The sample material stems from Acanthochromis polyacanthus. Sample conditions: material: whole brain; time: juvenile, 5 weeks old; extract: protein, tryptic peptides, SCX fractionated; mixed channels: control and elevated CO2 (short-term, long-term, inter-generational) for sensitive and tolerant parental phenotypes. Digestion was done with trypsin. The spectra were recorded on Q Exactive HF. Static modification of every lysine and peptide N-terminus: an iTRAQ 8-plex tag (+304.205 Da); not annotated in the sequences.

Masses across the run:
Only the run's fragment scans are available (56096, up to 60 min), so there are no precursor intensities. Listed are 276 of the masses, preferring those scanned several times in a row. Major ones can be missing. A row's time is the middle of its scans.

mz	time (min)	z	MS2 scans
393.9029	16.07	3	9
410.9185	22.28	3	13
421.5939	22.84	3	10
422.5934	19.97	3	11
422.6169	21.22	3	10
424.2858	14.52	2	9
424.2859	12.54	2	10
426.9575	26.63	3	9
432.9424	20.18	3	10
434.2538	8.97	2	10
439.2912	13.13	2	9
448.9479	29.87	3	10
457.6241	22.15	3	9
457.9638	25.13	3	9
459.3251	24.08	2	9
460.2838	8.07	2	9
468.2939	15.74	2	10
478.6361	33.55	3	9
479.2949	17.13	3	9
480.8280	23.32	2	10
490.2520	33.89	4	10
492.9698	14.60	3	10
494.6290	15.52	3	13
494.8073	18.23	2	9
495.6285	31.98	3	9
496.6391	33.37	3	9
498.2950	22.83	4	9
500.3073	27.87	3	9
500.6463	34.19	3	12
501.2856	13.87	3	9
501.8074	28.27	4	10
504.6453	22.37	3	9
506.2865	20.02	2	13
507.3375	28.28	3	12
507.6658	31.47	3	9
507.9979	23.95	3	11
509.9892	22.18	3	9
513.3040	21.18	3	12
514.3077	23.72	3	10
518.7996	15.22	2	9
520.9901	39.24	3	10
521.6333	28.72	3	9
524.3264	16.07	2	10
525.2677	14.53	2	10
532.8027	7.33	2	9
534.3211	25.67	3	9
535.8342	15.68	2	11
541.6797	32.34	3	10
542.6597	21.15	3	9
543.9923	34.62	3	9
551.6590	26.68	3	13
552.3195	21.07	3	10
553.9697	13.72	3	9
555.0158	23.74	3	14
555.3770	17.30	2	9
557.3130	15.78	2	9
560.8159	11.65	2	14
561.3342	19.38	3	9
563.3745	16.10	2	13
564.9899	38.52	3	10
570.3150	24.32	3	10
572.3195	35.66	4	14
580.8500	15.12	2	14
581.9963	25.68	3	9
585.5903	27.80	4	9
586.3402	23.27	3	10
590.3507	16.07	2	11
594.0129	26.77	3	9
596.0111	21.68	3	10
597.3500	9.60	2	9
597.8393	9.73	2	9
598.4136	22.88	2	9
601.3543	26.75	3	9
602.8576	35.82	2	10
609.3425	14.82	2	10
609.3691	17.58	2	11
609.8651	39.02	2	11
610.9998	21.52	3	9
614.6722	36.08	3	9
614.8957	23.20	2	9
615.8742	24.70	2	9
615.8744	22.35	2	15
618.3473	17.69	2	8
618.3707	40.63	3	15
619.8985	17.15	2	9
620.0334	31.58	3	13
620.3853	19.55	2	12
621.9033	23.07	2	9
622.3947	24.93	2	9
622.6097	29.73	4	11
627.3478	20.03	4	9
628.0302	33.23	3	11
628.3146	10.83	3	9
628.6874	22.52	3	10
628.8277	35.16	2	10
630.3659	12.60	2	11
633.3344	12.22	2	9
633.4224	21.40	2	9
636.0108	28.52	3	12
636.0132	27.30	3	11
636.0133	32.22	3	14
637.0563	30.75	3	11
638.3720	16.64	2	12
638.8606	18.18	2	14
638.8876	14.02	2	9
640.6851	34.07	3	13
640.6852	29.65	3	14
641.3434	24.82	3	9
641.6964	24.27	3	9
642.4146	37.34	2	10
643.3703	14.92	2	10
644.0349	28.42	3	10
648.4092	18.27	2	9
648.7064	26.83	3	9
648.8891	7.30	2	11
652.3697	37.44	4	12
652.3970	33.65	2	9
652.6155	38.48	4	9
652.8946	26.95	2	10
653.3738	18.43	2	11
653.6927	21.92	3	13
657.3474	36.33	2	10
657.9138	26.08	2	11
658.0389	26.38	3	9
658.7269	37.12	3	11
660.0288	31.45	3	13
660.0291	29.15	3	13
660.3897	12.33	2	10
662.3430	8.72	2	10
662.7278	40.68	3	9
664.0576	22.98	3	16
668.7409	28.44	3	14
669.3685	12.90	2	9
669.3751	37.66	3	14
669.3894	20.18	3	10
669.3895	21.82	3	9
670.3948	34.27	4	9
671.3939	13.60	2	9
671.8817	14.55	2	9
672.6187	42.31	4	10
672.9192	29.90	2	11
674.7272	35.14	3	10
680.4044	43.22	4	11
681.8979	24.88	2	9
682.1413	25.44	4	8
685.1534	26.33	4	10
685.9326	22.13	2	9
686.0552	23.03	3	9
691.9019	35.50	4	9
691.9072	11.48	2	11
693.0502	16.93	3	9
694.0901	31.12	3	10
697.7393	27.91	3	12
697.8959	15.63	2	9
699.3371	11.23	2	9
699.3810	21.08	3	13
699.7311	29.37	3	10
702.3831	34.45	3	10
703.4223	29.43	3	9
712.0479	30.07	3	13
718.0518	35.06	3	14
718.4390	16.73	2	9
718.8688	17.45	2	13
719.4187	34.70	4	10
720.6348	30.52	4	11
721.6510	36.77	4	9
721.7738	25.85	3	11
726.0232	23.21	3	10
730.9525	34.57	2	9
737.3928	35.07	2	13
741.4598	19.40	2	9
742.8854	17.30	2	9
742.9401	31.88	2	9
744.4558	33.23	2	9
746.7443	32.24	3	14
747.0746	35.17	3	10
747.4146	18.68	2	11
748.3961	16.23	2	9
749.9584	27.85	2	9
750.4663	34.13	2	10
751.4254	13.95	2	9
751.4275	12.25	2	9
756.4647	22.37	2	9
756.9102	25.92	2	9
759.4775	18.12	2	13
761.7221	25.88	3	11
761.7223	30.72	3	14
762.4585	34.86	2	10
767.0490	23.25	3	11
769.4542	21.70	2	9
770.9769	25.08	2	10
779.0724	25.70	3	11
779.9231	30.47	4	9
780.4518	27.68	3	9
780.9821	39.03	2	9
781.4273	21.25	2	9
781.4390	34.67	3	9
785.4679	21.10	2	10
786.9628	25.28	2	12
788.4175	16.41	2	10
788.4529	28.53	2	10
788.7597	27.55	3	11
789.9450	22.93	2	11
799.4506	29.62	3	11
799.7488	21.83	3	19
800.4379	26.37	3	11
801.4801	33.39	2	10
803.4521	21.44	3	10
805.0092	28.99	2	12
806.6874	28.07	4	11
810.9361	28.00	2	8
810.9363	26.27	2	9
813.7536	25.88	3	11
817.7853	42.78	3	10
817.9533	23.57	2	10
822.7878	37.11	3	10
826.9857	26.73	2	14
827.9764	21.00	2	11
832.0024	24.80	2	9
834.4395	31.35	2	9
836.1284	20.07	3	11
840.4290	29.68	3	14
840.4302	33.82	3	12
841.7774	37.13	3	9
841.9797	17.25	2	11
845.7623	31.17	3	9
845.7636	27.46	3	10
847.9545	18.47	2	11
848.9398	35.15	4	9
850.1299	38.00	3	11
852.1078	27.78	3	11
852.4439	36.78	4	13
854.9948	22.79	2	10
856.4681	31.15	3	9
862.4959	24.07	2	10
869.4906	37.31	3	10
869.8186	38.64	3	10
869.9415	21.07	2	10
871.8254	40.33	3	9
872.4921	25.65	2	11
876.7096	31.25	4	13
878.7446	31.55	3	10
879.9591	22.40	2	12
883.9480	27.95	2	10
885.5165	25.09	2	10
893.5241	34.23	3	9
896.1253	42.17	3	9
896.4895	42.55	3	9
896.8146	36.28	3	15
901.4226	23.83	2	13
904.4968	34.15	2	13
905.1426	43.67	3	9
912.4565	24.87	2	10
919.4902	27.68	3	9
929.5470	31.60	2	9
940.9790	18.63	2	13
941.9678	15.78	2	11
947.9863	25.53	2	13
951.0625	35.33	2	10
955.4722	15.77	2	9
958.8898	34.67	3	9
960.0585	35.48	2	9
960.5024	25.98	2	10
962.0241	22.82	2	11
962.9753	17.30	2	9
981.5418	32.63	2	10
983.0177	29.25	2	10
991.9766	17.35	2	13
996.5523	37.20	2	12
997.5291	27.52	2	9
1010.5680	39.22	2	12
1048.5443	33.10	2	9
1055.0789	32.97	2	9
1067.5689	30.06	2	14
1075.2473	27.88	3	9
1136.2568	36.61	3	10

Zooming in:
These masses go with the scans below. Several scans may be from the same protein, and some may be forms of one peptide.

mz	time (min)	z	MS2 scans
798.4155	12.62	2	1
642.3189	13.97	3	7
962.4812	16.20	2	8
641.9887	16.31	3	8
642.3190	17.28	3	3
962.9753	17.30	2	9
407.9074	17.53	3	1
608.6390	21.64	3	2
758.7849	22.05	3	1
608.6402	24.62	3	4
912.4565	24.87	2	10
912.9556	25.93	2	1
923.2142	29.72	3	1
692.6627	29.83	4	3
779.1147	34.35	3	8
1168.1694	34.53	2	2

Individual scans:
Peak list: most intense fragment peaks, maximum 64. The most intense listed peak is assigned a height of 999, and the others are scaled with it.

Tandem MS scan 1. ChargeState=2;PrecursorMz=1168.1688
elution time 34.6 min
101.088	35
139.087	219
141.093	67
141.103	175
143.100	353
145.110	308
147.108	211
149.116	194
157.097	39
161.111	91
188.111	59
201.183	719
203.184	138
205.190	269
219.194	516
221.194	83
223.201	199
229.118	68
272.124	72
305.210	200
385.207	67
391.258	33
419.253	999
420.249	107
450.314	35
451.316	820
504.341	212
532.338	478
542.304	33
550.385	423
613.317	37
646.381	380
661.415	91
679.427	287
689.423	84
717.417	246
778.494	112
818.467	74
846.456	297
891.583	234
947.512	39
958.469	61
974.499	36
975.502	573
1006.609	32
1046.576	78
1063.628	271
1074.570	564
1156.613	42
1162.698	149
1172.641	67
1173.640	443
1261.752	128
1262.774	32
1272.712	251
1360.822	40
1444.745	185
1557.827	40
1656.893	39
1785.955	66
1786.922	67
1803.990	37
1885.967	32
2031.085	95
Sequence: NINAEEVVVGDLVEVK
Posterior probability: 99%
From: Sodium/potassium-transporting ATPase subunit alpha (A0A3Q1FJ71)
Assignments: internal VG = 157.097 | internal EV = 229.118 | internal VGD = 272.124 | whole tag = 305.210 | internal VGDL = 385.207 | a1+ = 391.258 | b1+ = 419.253 | y1+ = 451.316 | a2+ = 504.341 | b2+ = 532.338 | y2+ = 550.385 | b3+ = 646.381 | y3-H2O+ = 661.415 | y3+ = 679.427 | a4+ = 689.423 | b4+ = 717.417 | y4+ = 778.494 | a5+ = 818.467 | b5+ = 846.456 | y5+ = 891.583 | a6+ = 947.512 | b6-NH3+ = 958.469 | b6+ = 975.502 | y6+ = 1006.609 | a7+ = 1046.576 | y7+ = 1063.628 | b7+ = 1074.570 | b8-NH3+ = 1156.613 | y8+ = 1162.698 | b8+ = 1173.640 | y9+ = 1261.752 | b9+ = 1272.712 | y10+ = 1360.822 | b11+ = 1444.745 | b12+ = 1557.827 | b13+ = 1656.893 | b14+ = 1785.955 | y14+ = 1803.990

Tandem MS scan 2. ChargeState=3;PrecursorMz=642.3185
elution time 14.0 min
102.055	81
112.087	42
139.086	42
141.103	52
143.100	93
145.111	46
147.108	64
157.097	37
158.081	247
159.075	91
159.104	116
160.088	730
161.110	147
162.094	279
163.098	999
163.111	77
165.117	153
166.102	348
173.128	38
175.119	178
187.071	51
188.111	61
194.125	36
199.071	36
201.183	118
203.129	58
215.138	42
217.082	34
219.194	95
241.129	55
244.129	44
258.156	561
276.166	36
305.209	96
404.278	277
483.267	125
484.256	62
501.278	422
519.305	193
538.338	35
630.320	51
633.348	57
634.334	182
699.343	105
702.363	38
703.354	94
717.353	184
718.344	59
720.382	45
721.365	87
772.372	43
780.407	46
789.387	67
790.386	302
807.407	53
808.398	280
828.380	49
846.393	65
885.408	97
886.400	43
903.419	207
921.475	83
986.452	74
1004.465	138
Sequence: VDN(+0.98)SSLTGESEPQTR
Posterior probability: 98%
From: Sodium/potassium-transporting ATPase subunit alpha (A0A3Q1FJ71)
Assignments: Imm-E = 102.055 | Imm-R-NH3 = 112.087 | internal TG = 159.075 | y1+ = 175.119 | internal GE = 187.071 | internal ES-H2O = 199.071 | internal LT = 215.138 | internal ES = 217.082 | y2-H2O+ = 258.156 | y2+ = 276.166 | b1+ = 404.278 | y4-H2O+ = 483.267 | y4-NH3+ = 484.256 | y4+ = 501.278 | b2+ = 519.305 | y5+ = 630.320 | b3+ = 634.334 | y6-H2O+ = 699.343 | b4-H2O+ = 703.354 | y6+ = 717.353 | b4+ = 721.365 | a5+ = 780.407 | b5-H2O+ = 790.386 | b5+ = 808.398 | y7-H2O+ = 828.380 | y7+ = 846.393 | y8-H2O+ = 885.408 | y8+ = 903.419 | b6+ = 921.475 | y9-H2O+ = 986.452 | y9+ = 1004.465

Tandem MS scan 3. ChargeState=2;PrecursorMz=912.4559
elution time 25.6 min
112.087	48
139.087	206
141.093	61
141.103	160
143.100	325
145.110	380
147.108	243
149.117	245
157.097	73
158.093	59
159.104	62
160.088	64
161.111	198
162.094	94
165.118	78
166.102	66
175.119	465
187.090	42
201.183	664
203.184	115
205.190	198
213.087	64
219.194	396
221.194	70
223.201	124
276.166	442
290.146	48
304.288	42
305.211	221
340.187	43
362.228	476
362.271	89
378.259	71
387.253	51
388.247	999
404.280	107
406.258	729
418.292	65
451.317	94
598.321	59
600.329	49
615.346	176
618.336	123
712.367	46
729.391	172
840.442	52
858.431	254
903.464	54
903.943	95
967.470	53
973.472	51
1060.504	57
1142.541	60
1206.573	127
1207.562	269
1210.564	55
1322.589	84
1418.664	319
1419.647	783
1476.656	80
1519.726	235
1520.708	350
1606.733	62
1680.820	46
Sequence: TPDFSNENPLETR
Posterior probability: 99%
From: Sodium/potassium-transporting ATPase subunit alpha (A0A3Q1FJ71)
Assignments: Imm-R-NH3 = 112.087 | y1-NH3+ = 158.093 | y1+ = 175.119 | y2+ = 276.166 | whole tag = 305.211 | internal PLE = 340.187 | b1+ = 406.258 | y5-NH3+ = 598.321 | b3-H2O+ = 600.329 | y5+ = 615.346 | b3+ = 618.336 | y6-NH3+ = 712.367 | y6+ = 729.391 | y7+ = 858.431 | precursor-NH3++ = 903.943 | y10+ = 1206.573 | y12+ = 1418.664

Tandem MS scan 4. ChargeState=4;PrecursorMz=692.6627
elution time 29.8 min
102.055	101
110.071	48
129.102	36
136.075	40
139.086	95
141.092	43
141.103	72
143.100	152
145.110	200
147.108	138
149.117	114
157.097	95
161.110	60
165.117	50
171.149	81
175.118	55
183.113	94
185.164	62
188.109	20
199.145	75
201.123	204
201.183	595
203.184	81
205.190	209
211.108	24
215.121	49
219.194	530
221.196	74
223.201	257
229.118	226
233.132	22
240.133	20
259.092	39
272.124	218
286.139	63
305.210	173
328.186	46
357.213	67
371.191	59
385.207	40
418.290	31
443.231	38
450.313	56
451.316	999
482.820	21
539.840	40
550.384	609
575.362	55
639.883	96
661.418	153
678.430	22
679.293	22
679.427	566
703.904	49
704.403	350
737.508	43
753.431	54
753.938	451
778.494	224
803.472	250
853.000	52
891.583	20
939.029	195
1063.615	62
Against scan 1, the neutral mass is about 432.30 Da heavier. Shared peaks include scan 1's y1+, y2+, y3+, y4+, y5+ and y7+.
Sequence: KNINAEEVVVGDLVEVK
Posterior probability: 99%
From: Sodium/potassium-transporting ATPase subunit alpha (A0A3Q1FJ71)
Assignments: Imm-E = 102.055 | internal VG-CO = 129.102 | internal VG = 157.097 | internal VV-CO = 171.149 | internal VV = 199.145 | internal EV-CO = 201.123 | internal EV-H2O = 211.108 | internal EV = 229.118 | internal EE = 259.092 | internal VGD = 272.124 | internal GDL = 286.139 | whole tag = 305.210 | internal EVV = 328.186 | internal VVGD = 371.191 | internal VGDL = 385.207 | y1+ = 451.316 | b3++ = 482.820 | b4++ = 539.840 | y2+ = 550.384 | b5++ = 575.362 | b6++ = 639.883 | y3-H2O+ = 661.418 | y3+ = 679.427 | b7++ = 704.403 | b1+ = 737.508 | b8++ = 753.938 | y4+ = 778.494 | b9++ = 803.472 | b10++ = 853.000 | y5+ = 891.583 | b12++ = 939.029 | y7+ = 1063.615

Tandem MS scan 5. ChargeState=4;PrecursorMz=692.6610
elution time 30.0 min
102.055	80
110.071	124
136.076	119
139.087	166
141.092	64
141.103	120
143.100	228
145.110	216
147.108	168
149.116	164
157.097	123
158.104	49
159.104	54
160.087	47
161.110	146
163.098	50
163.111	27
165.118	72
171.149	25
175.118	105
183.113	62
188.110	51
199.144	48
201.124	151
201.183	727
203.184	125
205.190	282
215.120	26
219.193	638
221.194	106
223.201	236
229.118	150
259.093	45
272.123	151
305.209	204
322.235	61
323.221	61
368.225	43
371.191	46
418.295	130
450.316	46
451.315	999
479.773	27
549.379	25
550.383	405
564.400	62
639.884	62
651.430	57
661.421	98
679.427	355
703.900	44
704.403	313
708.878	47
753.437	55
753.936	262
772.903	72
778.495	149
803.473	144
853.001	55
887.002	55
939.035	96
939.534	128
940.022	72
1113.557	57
The same precursor as scan 4 and at about the same time. The peaks in common include scan 4's b8++, b9++, b10++, b12++, y1+, y2+, y3+ and y4+.
Sequence: KNINAEEVVVGDLVEVK
Posterior probability: 99%
From: Sodium/potassium-transporting ATPase subunit alpha (A0A3Q1FJ71)
Assignments: Imm-E = 102.055 | internal VGD = 272.123 | whole tag = 305.209 | internal VVGD = 371.191 | y1+ = 451.315 | y2+ = 550.383 | b6++ = 639.884 | y3-H2O+ = 661.421 | y3+ = 679.427 | b7++ = 704.403 | b8++ = 753.936 | y4+ = 778.495 | b9++ = 803.473 | b10++ = 853.001 | b12++ = 939.035 | b12++ iso1 = 939.534

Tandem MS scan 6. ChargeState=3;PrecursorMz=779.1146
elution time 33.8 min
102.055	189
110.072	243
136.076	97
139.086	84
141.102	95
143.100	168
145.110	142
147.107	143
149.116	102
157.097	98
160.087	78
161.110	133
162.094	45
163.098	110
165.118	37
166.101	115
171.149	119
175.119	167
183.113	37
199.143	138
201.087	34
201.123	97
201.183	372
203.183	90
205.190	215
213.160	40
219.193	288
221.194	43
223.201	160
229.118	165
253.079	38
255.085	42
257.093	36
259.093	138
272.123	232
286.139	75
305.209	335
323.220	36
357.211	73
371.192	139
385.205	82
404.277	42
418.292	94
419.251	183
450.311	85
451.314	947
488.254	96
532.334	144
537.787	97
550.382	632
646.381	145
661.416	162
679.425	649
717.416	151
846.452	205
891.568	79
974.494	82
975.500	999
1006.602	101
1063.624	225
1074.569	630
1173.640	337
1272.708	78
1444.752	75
The same neutral mass as scan 1, in a different charge state. Recurring here: scan 1's b9+, b11+, y1+, y2+, y3+, y5+, y6+ and y7+.
Sequence: NINAEEVVVGDLVEVK
Posterior probability: 99%
From: Sodium/potassium-transporting ATPase subunit alpha (A0A3Q1FJ71)
Assignments: Imm-E = 102.055 | internal VG = 157.097 | internal VV-CO = 171.149 | internal VV = 199.143 | internal AE = 201.087 | internal EV-CO = 201.123 | internal LV = 213.160 | internal EV = 229.118 | internal EE = 259.093 | internal VGD = 272.123 | internal GDL = 286.139 | whole tag = 305.209 | internal VVGD = 371.192 | internal VGDL = 385.205 | b1+ = 419.251 | y1+ = 451.314 | b2+ = 532.334 | y2+ = 550.382 | b3+ = 646.381 | y3-H2O+ = 661.416 | y3+ = 679.425 | b4+ = 717.416 | b5+ = 846.452 | y5+ = 891.568 | b6+ = 975.500 | y6+ = 1006.602 | y7+ = 1063.624 | b7+ = 1074.569 | b8+ = 1173.640 | b9+ = 1272.708 | b11+ = 1444.752

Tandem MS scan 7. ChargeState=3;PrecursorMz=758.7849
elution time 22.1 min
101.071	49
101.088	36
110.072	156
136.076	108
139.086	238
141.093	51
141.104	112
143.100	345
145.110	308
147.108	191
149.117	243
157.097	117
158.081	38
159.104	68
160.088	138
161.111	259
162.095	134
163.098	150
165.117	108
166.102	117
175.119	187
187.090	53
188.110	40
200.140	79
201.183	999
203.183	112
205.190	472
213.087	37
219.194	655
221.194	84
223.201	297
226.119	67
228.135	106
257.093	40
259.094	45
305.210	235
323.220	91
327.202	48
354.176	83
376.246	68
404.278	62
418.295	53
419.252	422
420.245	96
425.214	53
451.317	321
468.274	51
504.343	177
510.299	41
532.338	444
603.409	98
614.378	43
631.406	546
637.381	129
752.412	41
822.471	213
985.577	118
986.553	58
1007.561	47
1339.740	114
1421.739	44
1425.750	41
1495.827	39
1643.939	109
Sequence: NLVPQQALVVRDGEK
Posterior probability: 99%
From: Sodium/potassium-transporting ATPase subunit alpha (A0A3Q1FJ71)
Assignments: Imm-Q = 101.071 | whole tag = 305.210 | internal PQQ = 354.176 | b1+ = 419.252 | internal PQQA = 425.214 | y1+ = 451.317 | a2+ = 504.343 | b2+ = 532.338 | a3+ = 603.409 | b3-NH3+ = 614.378 | b3+ = 631.406 | y3+ = 637.381 | y4+ = 752.412 | y12++ = 822.471 | y12+ = 1643.939

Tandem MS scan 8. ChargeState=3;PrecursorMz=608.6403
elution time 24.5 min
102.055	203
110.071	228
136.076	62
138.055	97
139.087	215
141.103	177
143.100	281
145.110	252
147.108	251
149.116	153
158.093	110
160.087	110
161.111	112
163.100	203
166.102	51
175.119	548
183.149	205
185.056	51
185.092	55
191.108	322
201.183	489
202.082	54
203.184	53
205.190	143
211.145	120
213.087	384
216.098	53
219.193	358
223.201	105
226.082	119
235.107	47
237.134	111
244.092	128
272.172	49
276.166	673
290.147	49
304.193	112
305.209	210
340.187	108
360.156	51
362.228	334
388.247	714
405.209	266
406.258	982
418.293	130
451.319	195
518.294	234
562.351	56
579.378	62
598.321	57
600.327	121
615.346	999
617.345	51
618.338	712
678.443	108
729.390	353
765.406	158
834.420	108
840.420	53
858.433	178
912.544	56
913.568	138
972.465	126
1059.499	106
Same neutral mass as scan 3, at another charge. Shared peaks include scan 3's b1+, b3+, y1+, y2+, y5+, y6+ and y7+.
Sequence: TPDFSNENPLETR
Posterior probability: 99%
From: Sodium/potassium-transporting ATPase subunit alpha (A0A3Q1FJ71)
Assignments: Imm-E = 102.055 | y1-NH3+ = 158.093 | y1+ = 175.119 | internal PL-CO = 183.149 | internal PD-CO = 185.092 | internal SN = 202.082 | internal PL = 211.145 | internal PD = 213.087 | internal NE-CO = 216.098 | internal NE-H2O = 226.082 | internal FS = 235.107 | internal NE = 244.092 | y2+ = 276.166 | internal PLE = 340.187 | internal PDF = 360.156 | y3+ = 405.209 | b1+ = 406.258 | y4+ = 518.294 | y5-NH3+ = 598.321 | b3-H2O+ = 600.327 | y5+ = 615.346 | b3+ = 618.338 | y6+ = 729.390 | b4+ = 765.406 | b5-H2O+ = 834.420 | y7-H2O+ = 840.420 | y7+ = 858.433 | y8+ = 972.465 | y9+ = 1059.499

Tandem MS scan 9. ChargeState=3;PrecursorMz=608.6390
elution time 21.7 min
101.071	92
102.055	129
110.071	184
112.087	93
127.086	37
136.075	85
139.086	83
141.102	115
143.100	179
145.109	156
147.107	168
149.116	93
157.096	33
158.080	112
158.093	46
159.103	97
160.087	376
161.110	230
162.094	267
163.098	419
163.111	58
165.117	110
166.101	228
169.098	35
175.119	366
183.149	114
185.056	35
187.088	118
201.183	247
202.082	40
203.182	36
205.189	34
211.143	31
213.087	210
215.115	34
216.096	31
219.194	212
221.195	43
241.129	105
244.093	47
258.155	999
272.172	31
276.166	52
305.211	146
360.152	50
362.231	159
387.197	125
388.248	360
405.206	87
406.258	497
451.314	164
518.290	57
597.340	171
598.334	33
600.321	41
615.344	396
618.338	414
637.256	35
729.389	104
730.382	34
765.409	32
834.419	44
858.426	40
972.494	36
Same neutral mass as scan 3, in a different charge state, but 4 min earlier. Shared peaks include that scan's b1+, b3+, y1+, y2+, y5+, y6+ and y7+.
Sequence: TPDFSNENPLETR
Posterior probability: 99%
From: Sodium/potassium-transporting ATPase subunit alpha (A0A3Q1FJ71)
Assignments: Imm-E = 102.055 | Imm-R-NH3 = 112.087 | y1-NH3+ = 158.093 | y1+ = 175.119 | y2-H2O+ = 258.155 | y2+ = 276.166 | whole tag = 305.211 | internal PDF = 360.152 | y3-H2O+ = 387.197 | y3+ = 405.206 | b1+ = 406.258 | y4+ = 518.290 | y5-H2O+ = 597.340 | b3-H2O+ = 600.321 | y5+ = 615.344 | b3+ = 618.338 | y6+ = 729.389 | b4+ = 765.409 | b5-H2O+ = 834.419 | y7+ = 858.426

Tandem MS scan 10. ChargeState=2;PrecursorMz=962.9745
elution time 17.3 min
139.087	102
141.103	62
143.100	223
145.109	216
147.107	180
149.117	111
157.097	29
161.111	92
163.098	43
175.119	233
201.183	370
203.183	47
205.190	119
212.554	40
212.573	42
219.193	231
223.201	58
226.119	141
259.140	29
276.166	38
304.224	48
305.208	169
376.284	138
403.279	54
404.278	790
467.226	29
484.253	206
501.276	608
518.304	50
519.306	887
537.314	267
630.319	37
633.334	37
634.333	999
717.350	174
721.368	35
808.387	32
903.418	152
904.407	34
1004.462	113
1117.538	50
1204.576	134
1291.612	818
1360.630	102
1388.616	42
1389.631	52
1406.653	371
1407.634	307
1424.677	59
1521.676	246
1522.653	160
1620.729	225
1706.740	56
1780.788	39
The same neutral mass as scan 2, in a different charge state, but 3 min later. The peaks in common include scan 2's b5+, y1+, y2+, y4+, y5+, y6+, y8+ and y9+.
Sequence: VDN(+0.98)SSLTGESEPQTR
Posterior probability: 99%
From: Sodium/potassium-transporting ATPase subunit alpha (A0A3Q1FJ71)
Assignments: y1+ = 175.119 | internal PQ = 226.119 | y2-NH3+ = 259.140 | y2+ = 276.166 | a1+ = 376.284 | b1+ = 404.278 | y4-NH3+ = 484.253 | y4+ = 501.276 | b2+ = 519.306 | y5+ = 630.319 | b3+ = 634.333 | y6+ = 717.350 | b4+ = 721.368 | b5+ = 808.387 | y8+ = 903.418 | y9+ = 1004.462 | y10+ = 1117.538 | y11+ = 1204.576 | y12+ = 1291.612 | y13-H2O+ = 1388.616 | y13-H2O+ iso1 = 1389.631 | y13+ = 1406.653 | b11-NH3+ = 1407.634 | b11+ = 1424.677 | y14+ = 1521.676

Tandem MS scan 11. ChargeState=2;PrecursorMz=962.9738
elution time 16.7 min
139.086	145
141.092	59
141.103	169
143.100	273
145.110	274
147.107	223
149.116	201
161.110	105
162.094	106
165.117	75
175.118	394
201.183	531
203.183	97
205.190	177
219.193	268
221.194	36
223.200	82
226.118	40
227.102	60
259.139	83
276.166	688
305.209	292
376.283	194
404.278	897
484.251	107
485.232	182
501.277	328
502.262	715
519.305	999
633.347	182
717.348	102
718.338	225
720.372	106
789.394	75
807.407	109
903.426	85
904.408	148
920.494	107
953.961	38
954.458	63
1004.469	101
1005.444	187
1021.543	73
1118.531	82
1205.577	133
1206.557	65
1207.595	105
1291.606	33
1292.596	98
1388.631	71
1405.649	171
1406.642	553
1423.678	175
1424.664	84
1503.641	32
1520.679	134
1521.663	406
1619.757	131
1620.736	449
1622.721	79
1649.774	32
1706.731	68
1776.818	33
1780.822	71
Same neutral mass as scan 2, in a different charge state, but 3 min later. A modification may sit on another residue here, which would move the fragments between the two sites. Recurring here: that scan's b1+, b2+, y1+ and y2+.
Sequence: VDNSSLTGESEPQ(+0.98)TR
Posterior probability: 98%
From: Sodium/potassium-transporting ATPase subunit alpha (A0A3Q1FJ71)
Assignments: y1+ = 175.118 | internal EP = 227.102 | y2-NH3+ = 259.139 | y2+ = 276.166 | a1+ = 376.283 | b1+ = 404.278 | y4-H2O+ = 484.251 | y4-NH3+ = 485.232 | y4+ = 502.262 | b2+ = 519.305 | b3+ = 633.347 | y6+ = 718.338 | b4+ = 720.372 | b5-H2O+ = 789.394 | b5+ = 807.407 | y8+ = 904.408 | b6+ = 920.494 | precursor-H2O++ = 953.961 | precursor-NH3++ = 954.458 | y9+ = 1005.444 | b7+ = 1021.543 | y10+ = 1118.531 | y11+ = 1205.577 | b9+ = 1207.595 | y12+ = 1292.596 | y13-H2O+ = 1388.631 | b11-H2O+ = 1405.649 | y13+ = 1406.642 | b11+ = 1423.678 | y14-H2O+ = 1503.641 | y14+ = 1521.663 | b13+ = 1649.774

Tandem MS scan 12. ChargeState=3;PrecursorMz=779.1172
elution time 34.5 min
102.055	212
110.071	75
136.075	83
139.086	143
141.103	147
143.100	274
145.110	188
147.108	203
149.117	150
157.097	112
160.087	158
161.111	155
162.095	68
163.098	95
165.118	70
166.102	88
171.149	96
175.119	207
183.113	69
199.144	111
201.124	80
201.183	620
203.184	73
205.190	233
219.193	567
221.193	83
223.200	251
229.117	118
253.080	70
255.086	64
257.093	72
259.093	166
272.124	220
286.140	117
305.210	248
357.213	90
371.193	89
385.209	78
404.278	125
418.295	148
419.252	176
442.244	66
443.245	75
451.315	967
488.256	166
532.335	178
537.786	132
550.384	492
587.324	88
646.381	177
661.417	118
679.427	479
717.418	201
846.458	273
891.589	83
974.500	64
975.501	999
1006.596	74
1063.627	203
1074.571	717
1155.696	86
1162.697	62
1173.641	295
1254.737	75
The same neutral mass as scan 1, in a different charge state and at about the same time. Recurring here: scan 1's b7+, b8+, y1+, y2+, y3+, y6+, y7+ and y8+.
Sequence: NINAEEVVVGDLVEVK
Posterior probability: 99%
From: Sodium/potassium-transporting ATPase subunit alpha (A0A3Q1FJ71)
Assignments: Imm-E = 102.055 | internal VG = 157.097 | internal VV-CO = 171.149 | internal VV = 199.144 | internal EV-CO = 201.124 | internal EV = 229.117 | internal EE = 259.093 | internal VGD = 272.124 | internal GDL = 286.140 | whole tag = 305.210 | internal VVGD = 371.193 | internal VGDL = 385.209 | b1+ = 419.252 | y1+ = 451.315 | b2+ = 532.335 | y2+ = 550.384 | b3+ = 646.381 | y3-H2O+ = 661.417 | y3+ = 679.427 | b4+ = 717.418 | b5+ = 846.458 | b6+ = 975.501 | y6+ = 1006.596 | y7+ = 1063.627 | b7+ = 1074.571 | y8+ = 1162.697 | b8+ = 1173.641

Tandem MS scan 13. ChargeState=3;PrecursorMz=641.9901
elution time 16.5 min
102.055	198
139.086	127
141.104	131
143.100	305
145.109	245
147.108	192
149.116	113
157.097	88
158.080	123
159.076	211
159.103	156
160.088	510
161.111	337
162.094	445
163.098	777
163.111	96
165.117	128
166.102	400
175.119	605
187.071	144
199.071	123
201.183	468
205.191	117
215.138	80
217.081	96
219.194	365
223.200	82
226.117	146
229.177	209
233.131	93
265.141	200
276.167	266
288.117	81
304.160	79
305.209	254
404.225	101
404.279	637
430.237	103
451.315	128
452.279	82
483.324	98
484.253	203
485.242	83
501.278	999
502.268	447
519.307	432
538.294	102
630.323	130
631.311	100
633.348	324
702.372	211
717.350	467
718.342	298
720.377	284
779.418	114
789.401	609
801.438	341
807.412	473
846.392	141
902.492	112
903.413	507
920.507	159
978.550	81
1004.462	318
Compared with scan 11, this peptide measures about 0.98 Da lighter. The peaks in common include that scan's b1+, b2+, b3+, b4+, b5+, y1+ and y2+. Moved by the same mass: scan 11's y4+ to 501.278, y6+ to 717.350, y8+ to 903.413, y9+ to 1004.462.
Sequence: VDNSSLTGESEPQTR
Posterior probability: 99%
From: Sodium/potassium-transporting ATPase subunit alpha (A0A3Q1FJ71)
Assignments: Imm-E = 102.055 | internal TG = 159.076 | y1+ = 175.119 | internal GE = 187.071 | internal ES-H2O = 199.071 | internal LT = 215.138 | internal ES = 217.081 | internal PQ = 226.117 | y2+ = 276.167 | internal TGE = 288.117 | whole tag = 305.209 | y3+ = 404.225 | b1+ = 404.279 | y4-NH3+ = 484.253 | y4+ = 501.278 | b2+ = 519.307 | y5+ = 630.323 | b3+ = 633.348 | b4-H2O+ = 702.372 | y6+ = 717.350 | b4+ = 720.377 | a5+ = 779.418 | b5-H2O+ = 789.401 | b5+ = 807.412 | y7+ = 846.392 | b6-H2O+ = 902.492 | y8+ = 903.413 | y9+ = 1004.462

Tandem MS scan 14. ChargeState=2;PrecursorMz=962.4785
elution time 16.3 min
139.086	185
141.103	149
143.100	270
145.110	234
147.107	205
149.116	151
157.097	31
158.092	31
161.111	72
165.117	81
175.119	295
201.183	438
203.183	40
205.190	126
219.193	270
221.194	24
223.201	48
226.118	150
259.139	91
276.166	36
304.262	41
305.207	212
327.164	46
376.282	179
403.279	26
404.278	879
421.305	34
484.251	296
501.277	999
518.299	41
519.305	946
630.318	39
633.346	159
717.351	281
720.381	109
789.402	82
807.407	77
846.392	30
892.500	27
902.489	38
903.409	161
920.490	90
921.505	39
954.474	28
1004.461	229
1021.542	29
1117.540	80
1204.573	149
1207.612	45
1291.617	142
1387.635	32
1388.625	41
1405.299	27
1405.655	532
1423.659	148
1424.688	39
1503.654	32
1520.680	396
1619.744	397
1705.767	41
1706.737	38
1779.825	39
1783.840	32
Same neutral mass as scan 13, in a different charge state and at about the same time. The peaks in common include scan 13's y1+, y2+, y4+, y5+, y6+, y7+, y8+ and y9+.
Sequence: VDNSSLTGESEPQTR
Posterior probability: 99%
From: Sodium/potassium-transporting ATPase subunit alpha (A0A3Q1FJ71)
Assignments: y1-NH3+ = 158.092 | y1+ = 175.119 | internal PQ = 226.118 | y2-NH3+ = 259.139 | y2+ = 276.166 | internal PQT = 327.164 | a1+ = 376.282 | b1+ = 404.278 | y4-NH3+ = 484.251 | y4+ = 501.277 | b2+ = 519.305 | y5+ = 630.318 | b3+ = 633.346 | y6+ = 717.351 | b4+ = 720.381 | b5-H2O+ = 789.402 | b5+ = 807.407 | y7+ = 846.392 | a6+ = 892.500 | b6-H2O+ = 902.489 | y8+ = 903.409 | b6+ = 920.490 | y9+ = 1004.461 | b7+ = 1021.542 | y10+ = 1117.540 | y11+ = 1204.573 | b9+ = 1207.612 | y12+ = 1291.617 | y13-H2O+ = 1387.635 | y13-NH3+ = 1388.625 | y13+ = 1405.655 | b11+ = 1423.659 | y14-NH3+ = 1503.654 | y14+ = 1520.680

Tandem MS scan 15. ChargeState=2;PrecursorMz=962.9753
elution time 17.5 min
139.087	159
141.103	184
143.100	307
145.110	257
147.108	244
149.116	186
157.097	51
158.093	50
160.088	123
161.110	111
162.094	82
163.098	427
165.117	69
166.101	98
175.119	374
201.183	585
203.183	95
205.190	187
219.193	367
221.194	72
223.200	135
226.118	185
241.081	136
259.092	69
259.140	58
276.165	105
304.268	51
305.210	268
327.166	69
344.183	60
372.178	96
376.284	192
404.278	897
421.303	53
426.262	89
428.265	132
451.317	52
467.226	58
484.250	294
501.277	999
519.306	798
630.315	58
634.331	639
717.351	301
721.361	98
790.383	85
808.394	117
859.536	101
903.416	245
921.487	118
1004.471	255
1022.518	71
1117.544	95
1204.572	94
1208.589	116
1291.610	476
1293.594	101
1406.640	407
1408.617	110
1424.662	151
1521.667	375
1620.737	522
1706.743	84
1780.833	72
Same precursor as scan 10 and at about the same time. Shared peaks include that scan's y6+, y8+, y9+, y10+, y11+, y12+, y13+ and y14+.
Sequence: VDN(+0.98)SSLTGESEPQTR
Posterior probability: 99%
From: Sodium/potassium-transporting ATPase subunit alpha (A0A3Q1FJ71)
Assignments: y1-NH3+ = 158.093 | y1+ = 175.119 | internal PQ = 226.118 | y2-NH3+ = 259.140 | y2+ = 276.165 | whole tag = 305.210 | internal PQT = 327.166 | a1+ = 376.284 | b1+ = 404.278 | y4-NH3+ = 484.250 | y4+ = 501.277 | b2+ = 519.306 | y5+ = 630.315 | b3+ = 634.331 | y6+ = 717.351 | b4+ = 721.361 | b5-H2O+ = 790.383 | b5+ = 808.394 | y8+ = 903.416 | b6+ = 921.487 | y9+ = 1004.471 | b7+ = 1022.518 | y10+ = 1117.544 | y11+ = 1204.572 | b9+ = 1208.589 | y12+ = 1291.610 | y13+ = 1406.640 | b11+ = 1424.662 | y14+ = 1521.667

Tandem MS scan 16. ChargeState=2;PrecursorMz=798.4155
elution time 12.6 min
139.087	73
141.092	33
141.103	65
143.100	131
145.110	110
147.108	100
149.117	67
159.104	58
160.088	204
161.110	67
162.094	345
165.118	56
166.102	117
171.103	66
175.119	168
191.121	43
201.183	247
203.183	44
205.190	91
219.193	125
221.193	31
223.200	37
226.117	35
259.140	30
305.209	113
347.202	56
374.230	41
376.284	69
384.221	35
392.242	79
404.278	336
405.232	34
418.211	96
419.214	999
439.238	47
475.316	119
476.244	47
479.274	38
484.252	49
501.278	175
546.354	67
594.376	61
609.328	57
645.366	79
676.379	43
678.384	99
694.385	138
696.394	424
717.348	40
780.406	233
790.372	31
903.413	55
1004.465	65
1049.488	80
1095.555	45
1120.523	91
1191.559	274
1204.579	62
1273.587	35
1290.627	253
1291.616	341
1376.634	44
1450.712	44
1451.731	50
Compared with scan 14, the neutral mass is about 328.13 Da lighter. The peaks in common include that scan's y1+, y4+, y6+, y8+, y9+ and y11+. Moved by the same mass: scan 14's b5+ to 479.274 (b2+ here), b11+ to 1095.555 (b8+ here).
Sequence: SSLTGESEPQTR
Posterior probability: 90%
From: Sodium/potassium-transporting ATPase subunit alpha (A0A3Q1FJ71)
Assignments: y1+ = 175.119 | y2-NH3+ = 259.140 | b1+ = 392.242 | b2+ = 479.274 | y4-NH3+ = 484.252 | y4+ = 501.278 | y6+ = 717.348 | y8+ = 903.413 | y9+ = 1004.465 | b8+ = 1095.555 | y11+ = 1204.579

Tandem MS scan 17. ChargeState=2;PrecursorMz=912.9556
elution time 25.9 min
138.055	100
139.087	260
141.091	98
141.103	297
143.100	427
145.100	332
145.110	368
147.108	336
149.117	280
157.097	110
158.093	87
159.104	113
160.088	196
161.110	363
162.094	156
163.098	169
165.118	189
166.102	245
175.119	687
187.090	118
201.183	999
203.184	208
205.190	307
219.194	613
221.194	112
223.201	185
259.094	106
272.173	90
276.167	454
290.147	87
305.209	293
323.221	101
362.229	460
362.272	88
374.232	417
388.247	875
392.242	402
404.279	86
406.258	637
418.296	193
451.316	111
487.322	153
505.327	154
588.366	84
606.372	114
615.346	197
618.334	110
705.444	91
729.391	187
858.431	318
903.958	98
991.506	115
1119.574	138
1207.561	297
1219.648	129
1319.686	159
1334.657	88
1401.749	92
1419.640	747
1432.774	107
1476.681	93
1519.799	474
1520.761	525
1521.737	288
Compared with scan 8, this peptide measures about 1.00 Da heavier. Shared peaks include that scan's b1+, b3+, y1+, y2+, y5+, y6+ and y7+.
Sequence: TPDFSN(+0.98)ENPLETR
Posterior probability: 95%
From: Sodium/potassium-transporting ATPase subunit alpha (A0A3Q1FJ71)
Assignments: y1-NH3+ = 158.093 | y1+ = 175.119 | y2+ = 276.167 | b1+ = 406.258 | y5+ = 615.346 | b3+ = 618.334 | y6+ = 729.391 | y7+ = 858.431 | y10+ = 1207.561 | y12+ = 1419.640

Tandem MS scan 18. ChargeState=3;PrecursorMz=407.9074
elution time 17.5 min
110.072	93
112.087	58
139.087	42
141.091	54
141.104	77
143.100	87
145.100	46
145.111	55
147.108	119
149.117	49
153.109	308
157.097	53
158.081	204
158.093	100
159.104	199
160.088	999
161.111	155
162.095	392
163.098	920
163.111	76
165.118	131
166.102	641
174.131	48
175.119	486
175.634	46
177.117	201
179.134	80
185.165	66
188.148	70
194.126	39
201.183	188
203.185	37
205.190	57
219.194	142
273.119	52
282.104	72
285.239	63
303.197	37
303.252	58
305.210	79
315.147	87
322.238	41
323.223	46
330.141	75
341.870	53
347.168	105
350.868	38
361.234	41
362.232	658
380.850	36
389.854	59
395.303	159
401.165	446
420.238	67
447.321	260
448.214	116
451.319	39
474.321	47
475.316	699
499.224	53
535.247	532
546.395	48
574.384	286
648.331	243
Sequence: GIVISTGDR
Posterior probability: 99%
From: Sodium/potassium-transporting ATPase subunit alpha (A0A3Q1FJ71)
Assignments: Imm-R-NH3 = 112.087 | y1-NH3+ = 158.093 | y1+ = 175.119 | y2-NH3+ = 273.119 | whole tag = 305.210 | y3-NH3+ = 330.141 | y3+ = 347.168 | b1+ = 362.232 | a2+ = 447.321 | y4+ = 448.214 | b2+ = 475.316 | y5+ = 535.247 | a3+ = 546.395 | b3+ = 574.384 | y6+ = 648.331

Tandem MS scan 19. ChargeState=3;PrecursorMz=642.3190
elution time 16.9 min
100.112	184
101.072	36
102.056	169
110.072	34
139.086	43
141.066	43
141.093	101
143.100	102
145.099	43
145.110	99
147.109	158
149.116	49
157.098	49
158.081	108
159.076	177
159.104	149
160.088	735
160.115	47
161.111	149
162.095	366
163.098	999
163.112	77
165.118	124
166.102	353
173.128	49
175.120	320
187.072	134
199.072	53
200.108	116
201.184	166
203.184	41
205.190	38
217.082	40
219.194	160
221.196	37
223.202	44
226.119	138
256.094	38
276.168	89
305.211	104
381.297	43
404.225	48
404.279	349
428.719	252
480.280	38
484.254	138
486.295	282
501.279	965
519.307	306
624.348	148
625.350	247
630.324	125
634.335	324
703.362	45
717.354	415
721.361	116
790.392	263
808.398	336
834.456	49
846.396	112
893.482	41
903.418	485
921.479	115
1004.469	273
Same neutral mass as scan 10, in a different charge state and at about the same time. The peaks in common include that scan's b5+, y1+, y2+, y4+, y5+, y6+, y8+ and y9+.
Sequence: VDN(+0.98)SSLTGESEPQTR
Posterior probability: 99%
From: Sodium/potassium-transporting ATPase subunit alpha (A0A3Q1FJ71)
Assignments: Imm-Q = 101.072 | Imm-E = 102.056 | internal TG-H2O = 141.066 | internal TG = 159.076 | y1+ = 175.120 | internal GE = 187.072 | internal ES-H2O = 199.072 | internal ES = 217.082 | internal PQ = 226.119 | y2+ = 276.168 | whole tag = 305.211 | y3+ = 404.225 | b1+ = 404.279 | y4-NH3+ = 484.254 | y4+ = 501.279 | b2+ = 519.307 | y5+ = 630.324 | b3+ = 634.335 | b4-H2O+ = 703.362 | y6+ = 717.354 | b4+ = 721.361 | b5-H2O+ = 790.392 | b5+ = 808.398 | y7+ = 846.396 | y8+ = 903.418 | b6+ = 921.479 | y9+ = 1004.469

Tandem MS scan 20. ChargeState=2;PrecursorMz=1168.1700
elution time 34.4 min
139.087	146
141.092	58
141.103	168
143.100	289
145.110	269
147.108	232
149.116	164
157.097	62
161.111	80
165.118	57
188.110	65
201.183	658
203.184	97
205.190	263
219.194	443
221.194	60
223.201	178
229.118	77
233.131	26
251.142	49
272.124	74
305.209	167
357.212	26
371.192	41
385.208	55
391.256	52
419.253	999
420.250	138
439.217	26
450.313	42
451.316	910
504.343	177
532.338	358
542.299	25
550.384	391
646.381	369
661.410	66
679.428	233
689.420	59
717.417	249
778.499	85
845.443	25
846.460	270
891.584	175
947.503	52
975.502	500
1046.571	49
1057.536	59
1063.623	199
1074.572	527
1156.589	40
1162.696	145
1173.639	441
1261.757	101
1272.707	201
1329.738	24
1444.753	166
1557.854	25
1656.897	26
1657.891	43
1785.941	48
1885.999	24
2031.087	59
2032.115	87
The same precursor as scan 1 and at about the same time. Recurring here: scan 1's y1+, y2+, y3+, y4+, y5+, y7+, y8+ and y9+.
Sequence: NINAEEVVVGDLVEVK
Posterior probability: 99%
From: Sodium/potassium-transporting ATPase subunit alpha (A0A3Q1FJ71)
Assignments: internal VG = 157.097 | internal EV = 229.118 | internal VGD = 272.124 | whole tag = 305.209 | internal VVGD = 371.192 | internal VGDL = 385.208 | a1+ = 391.256 | b1+ = 419.253 | y1+ = 451.316 | a2+ = 504.343 | b2+ = 532.338 | y2+ = 550.384 | b3+ = 646.381 | y3-H2O+ = 661.410 | y3+ = 679.428 | a4+ = 689.420 | b4+ = 717.417 | y4+ = 778.499 | b5+ = 846.460 | y5+ = 891.584 | a6+ = 947.503 | b6+ = 975.502 | a7+ = 1046.571 | b7-NH3+ = 1057.536 | y7+ = 1063.623 | b7+ = 1074.572 | y8+ = 1162.696 | b8+ = 1173.639 | y9+ = 1261.757 | b9+ = 1272.707 | b10+ = 1329.738 | b11+ = 1444.753 | b12+ = 1557.854 | b13+ = 1656.897 | b13+ iso1 = 1657.891 | b14+ = 1785.941

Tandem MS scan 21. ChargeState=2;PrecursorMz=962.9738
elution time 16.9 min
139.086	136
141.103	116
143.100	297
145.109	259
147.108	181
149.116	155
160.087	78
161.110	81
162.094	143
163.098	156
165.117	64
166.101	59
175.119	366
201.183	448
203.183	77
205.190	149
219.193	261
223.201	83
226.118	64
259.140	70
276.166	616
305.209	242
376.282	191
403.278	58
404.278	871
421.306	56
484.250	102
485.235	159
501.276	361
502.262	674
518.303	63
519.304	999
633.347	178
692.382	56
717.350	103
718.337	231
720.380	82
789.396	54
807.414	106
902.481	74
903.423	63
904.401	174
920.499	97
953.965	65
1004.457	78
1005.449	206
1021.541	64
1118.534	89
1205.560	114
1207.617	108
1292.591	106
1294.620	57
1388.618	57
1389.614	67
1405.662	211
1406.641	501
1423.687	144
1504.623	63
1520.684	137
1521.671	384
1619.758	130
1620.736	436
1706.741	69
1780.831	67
Same precursor as scan 11 and at about the same time. Recurring here: scan 11's y6+, y8+, y9+, y10+, y11+, y12+, y13+ and y14+.
Sequence: VDNSSLTGESEPQ(+0.98)TR
Posterior probability: 98%
From: Sodium/potassium-transporting ATPase subunit alpha (A0A3Q1FJ71)
Assignments: y1+ = 175.119 | y2-NH3+ = 259.140 | y2+ = 276.166 | a1+ = 376.282 | b1+ = 404.278 | y4-H2O+ = 484.250 | y4-NH3+ = 485.235 | y4+ = 502.262 | b2+ = 519.304 | b3+ = 633.347 | y6+ = 718.337 | b4+ = 720.380 | b5-H2O+ = 789.396 | b5+ = 807.414 | b6-H2O+ = 902.481 | y8+ = 904.401 | b6+ = 920.499 | precursor-H2O++ = 953.965 | y9+ = 1005.449 | b7+ = 1021.541 | y10+ = 1118.534 | y11+ = 1205.560 | b9+ = 1207.617 | y12+ = 1292.591 | y13-H2O+ = 1388.618 | y13-NH3+ = 1389.614 | b11-H2O+ = 1405.662 | y13+ = 1406.641 | b11+ = 1423.687 | y14-NH3+ = 1504.623 | y14+ = 1521.671

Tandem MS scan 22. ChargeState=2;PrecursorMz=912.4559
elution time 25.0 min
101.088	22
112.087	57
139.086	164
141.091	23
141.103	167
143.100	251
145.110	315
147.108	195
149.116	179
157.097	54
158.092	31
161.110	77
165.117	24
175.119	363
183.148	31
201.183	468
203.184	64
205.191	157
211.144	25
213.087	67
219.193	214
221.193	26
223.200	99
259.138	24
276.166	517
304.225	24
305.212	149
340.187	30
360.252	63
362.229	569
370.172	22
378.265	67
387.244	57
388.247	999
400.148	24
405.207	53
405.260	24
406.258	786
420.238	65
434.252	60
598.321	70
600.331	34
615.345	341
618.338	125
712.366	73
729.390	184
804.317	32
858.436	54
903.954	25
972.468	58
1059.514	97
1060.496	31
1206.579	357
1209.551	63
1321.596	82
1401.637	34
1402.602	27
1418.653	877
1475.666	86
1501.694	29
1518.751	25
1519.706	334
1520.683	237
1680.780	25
The same precursor as scan 3. The peaks in common include scan 3's b3+, y1+, y2+, y5+, y6+, y7+, y10+ and y12+.
Sequence: TPDFSNENPLETR
Posterior probability: 99%
From: Sodium/potassium-transporting ATPase subunit alpha (A0A3Q1FJ71)
Assignments: Imm-R-NH3 = 112.087 | y1-NH3+ = 158.092 | y1+ = 175.119 | internal PL-CO = 183.148 | internal PL = 211.144 | internal PD = 213.087 | y2-NH3+ = 259.138 | y2+ = 276.166 | whole tag = 305.212 | internal PLE = 340.187 | a1+ = 378.265 | y3+ = 405.207 | b1+ = 406.258 | y5-NH3+ = 598.321 | b3-H2O+ = 600.331 | y5+ = 615.345 | b3+ = 618.338 | y6-NH3+ = 712.366 | y6+ = 729.390 | y7+ = 858.436 | precursor-NH3++ = 903.954 | y8+ = 972.468 | y9+ = 1059.514 | y10+ = 1206.579 | b8+ = 1209.551 | y11+ = 1321.596 | y12-NH3+ = 1401.637 | y12+ = 1418.653

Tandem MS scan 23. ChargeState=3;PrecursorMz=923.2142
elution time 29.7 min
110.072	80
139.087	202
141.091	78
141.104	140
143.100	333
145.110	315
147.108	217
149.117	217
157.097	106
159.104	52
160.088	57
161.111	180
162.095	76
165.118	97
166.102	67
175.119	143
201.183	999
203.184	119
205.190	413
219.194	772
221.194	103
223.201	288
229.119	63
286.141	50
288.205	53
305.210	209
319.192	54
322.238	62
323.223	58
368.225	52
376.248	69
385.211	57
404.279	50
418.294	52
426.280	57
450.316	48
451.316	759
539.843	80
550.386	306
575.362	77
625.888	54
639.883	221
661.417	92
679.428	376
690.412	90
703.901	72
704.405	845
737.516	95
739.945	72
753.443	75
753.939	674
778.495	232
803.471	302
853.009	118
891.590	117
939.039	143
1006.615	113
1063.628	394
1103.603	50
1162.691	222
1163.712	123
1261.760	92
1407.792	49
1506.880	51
The same neutral mass as scan 4, at another charge and at about the same time. The peaks in common include that scan's b10++, b12++, y1+, y2+, y3+, y4+, y5+ and y7+.
Sequence: KNINAEEVVVGDLVEVK
Posterior probability: 99%
From: Sodium/potassium-transporting ATPase subunit alpha (A0A3Q1FJ71)
Assignments: internal VG = 157.097 | internal EV = 229.119 | internal GDL = 286.141 | whole tag = 305.210 | b2++ = 426.280 | y1+ = 451.316 | b4++ = 539.843 | y2+ = 550.386 | b5++ = 575.362 | b6++ = 639.883 | y3-H2O+ = 661.417 | y3+ = 679.428 | b7++ = 704.405 | b1+ = 737.516 | b8++ = 753.939 | y4+ = 778.495 | b9++ = 803.471 | b10++ = 853.009 | y5+ = 891.590 | b12++ = 939.039 | y6+ = 1006.615 | y7+ = 1063.628 | y8+ = 1162.691 | y9+ = 1261.760 | b7+ = 1407.792 | b8+ = 1506.880

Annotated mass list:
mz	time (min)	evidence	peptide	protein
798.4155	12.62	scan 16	SSLTGESEPQTR	Sodium/potassium-transporting ATPase subunit alpha (A0A3Q1FJ71)
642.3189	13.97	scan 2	VDN(+0.98)SSLTGESEPQTR	Sodium/potassium-transporting ATPase subunit alpha (A0A3Q1FJ71)
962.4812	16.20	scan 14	VDNSSLTGESEPQTR	Sodium/potassium-transporting ATPase subunit alpha (A0A3Q1FJ71)
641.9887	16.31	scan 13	VDNSSLTGESEPQTR	Sodium/potassium-transporting ATPase subunit alpha (A0A3Q1FJ71)
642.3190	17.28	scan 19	VDN(+0.98)SSLTGESEPQTR	Sodium/potassium-transporting ATPase subunit alpha (A0A3Q1FJ71)
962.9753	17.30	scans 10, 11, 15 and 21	VDN(+0.98)SSLTGESEPQTR	Sodium/potassium-transporting ATPase subunit alpha (A0A3Q1FJ71)
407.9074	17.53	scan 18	GIVISTGDR	Sodium/potassium-transporting ATPase subunit alpha (A0A3Q1FJ71)
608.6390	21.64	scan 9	TPDFSNENPLETR	Sodium/potassium-transporting ATPase subunit alpha (A0A3Q1FJ71)
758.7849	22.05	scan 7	NLVPQQALVVRDGEK	Sodium/potassium-transporting ATPase subunit alpha (A0A3Q1FJ71)
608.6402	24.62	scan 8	TPDFSNENPLETR	Sodium/potassium-transporting ATPase subunit alpha (A0A3Q1FJ71)
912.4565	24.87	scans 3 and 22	TPDFSNENPLETR	Sodium/potassium-transporting ATPase subunit alpha (A0A3Q1FJ71)
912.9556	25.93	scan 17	TPDFSN(+0.98)ENPLETR	Sodium/potassium-transporting ATPase subunit alpha (A0A3Q1FJ71)
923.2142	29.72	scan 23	KNINAEEVVVGDLVEVK	Sodium/potassium-transporting ATPase subunit alpha (A0A3Q1FJ71)
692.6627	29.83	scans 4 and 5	KNINAEEVVVGDLVEVK	Sodium/potassium-transporting ATPase subunit alpha (A0A3Q1FJ71)
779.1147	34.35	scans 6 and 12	NINAEEVVVGDLVEVK	Sodium/potassium-transporting ATPase subunit alpha (A0A3Q1FJ71)
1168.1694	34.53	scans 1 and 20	NINAEEVVVGDLVEVK	Sodium/potassium-transporting ATPase subunit alpha (A0A3Q1FJ71)

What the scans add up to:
- Scans 1, 2, 3, 4, 5, 6, 7, 8, 9, 10, 11, 12, 13, 14, 15, 16, 17, 18, 19, 20, 21, 22 and 23: 7 peptides of Sodium/potassium-transporting ATPase subunit alpha (A0A3Q1FJ71). These scans cover residues 160-191, 210-237 and 253-261 of its 990 residues.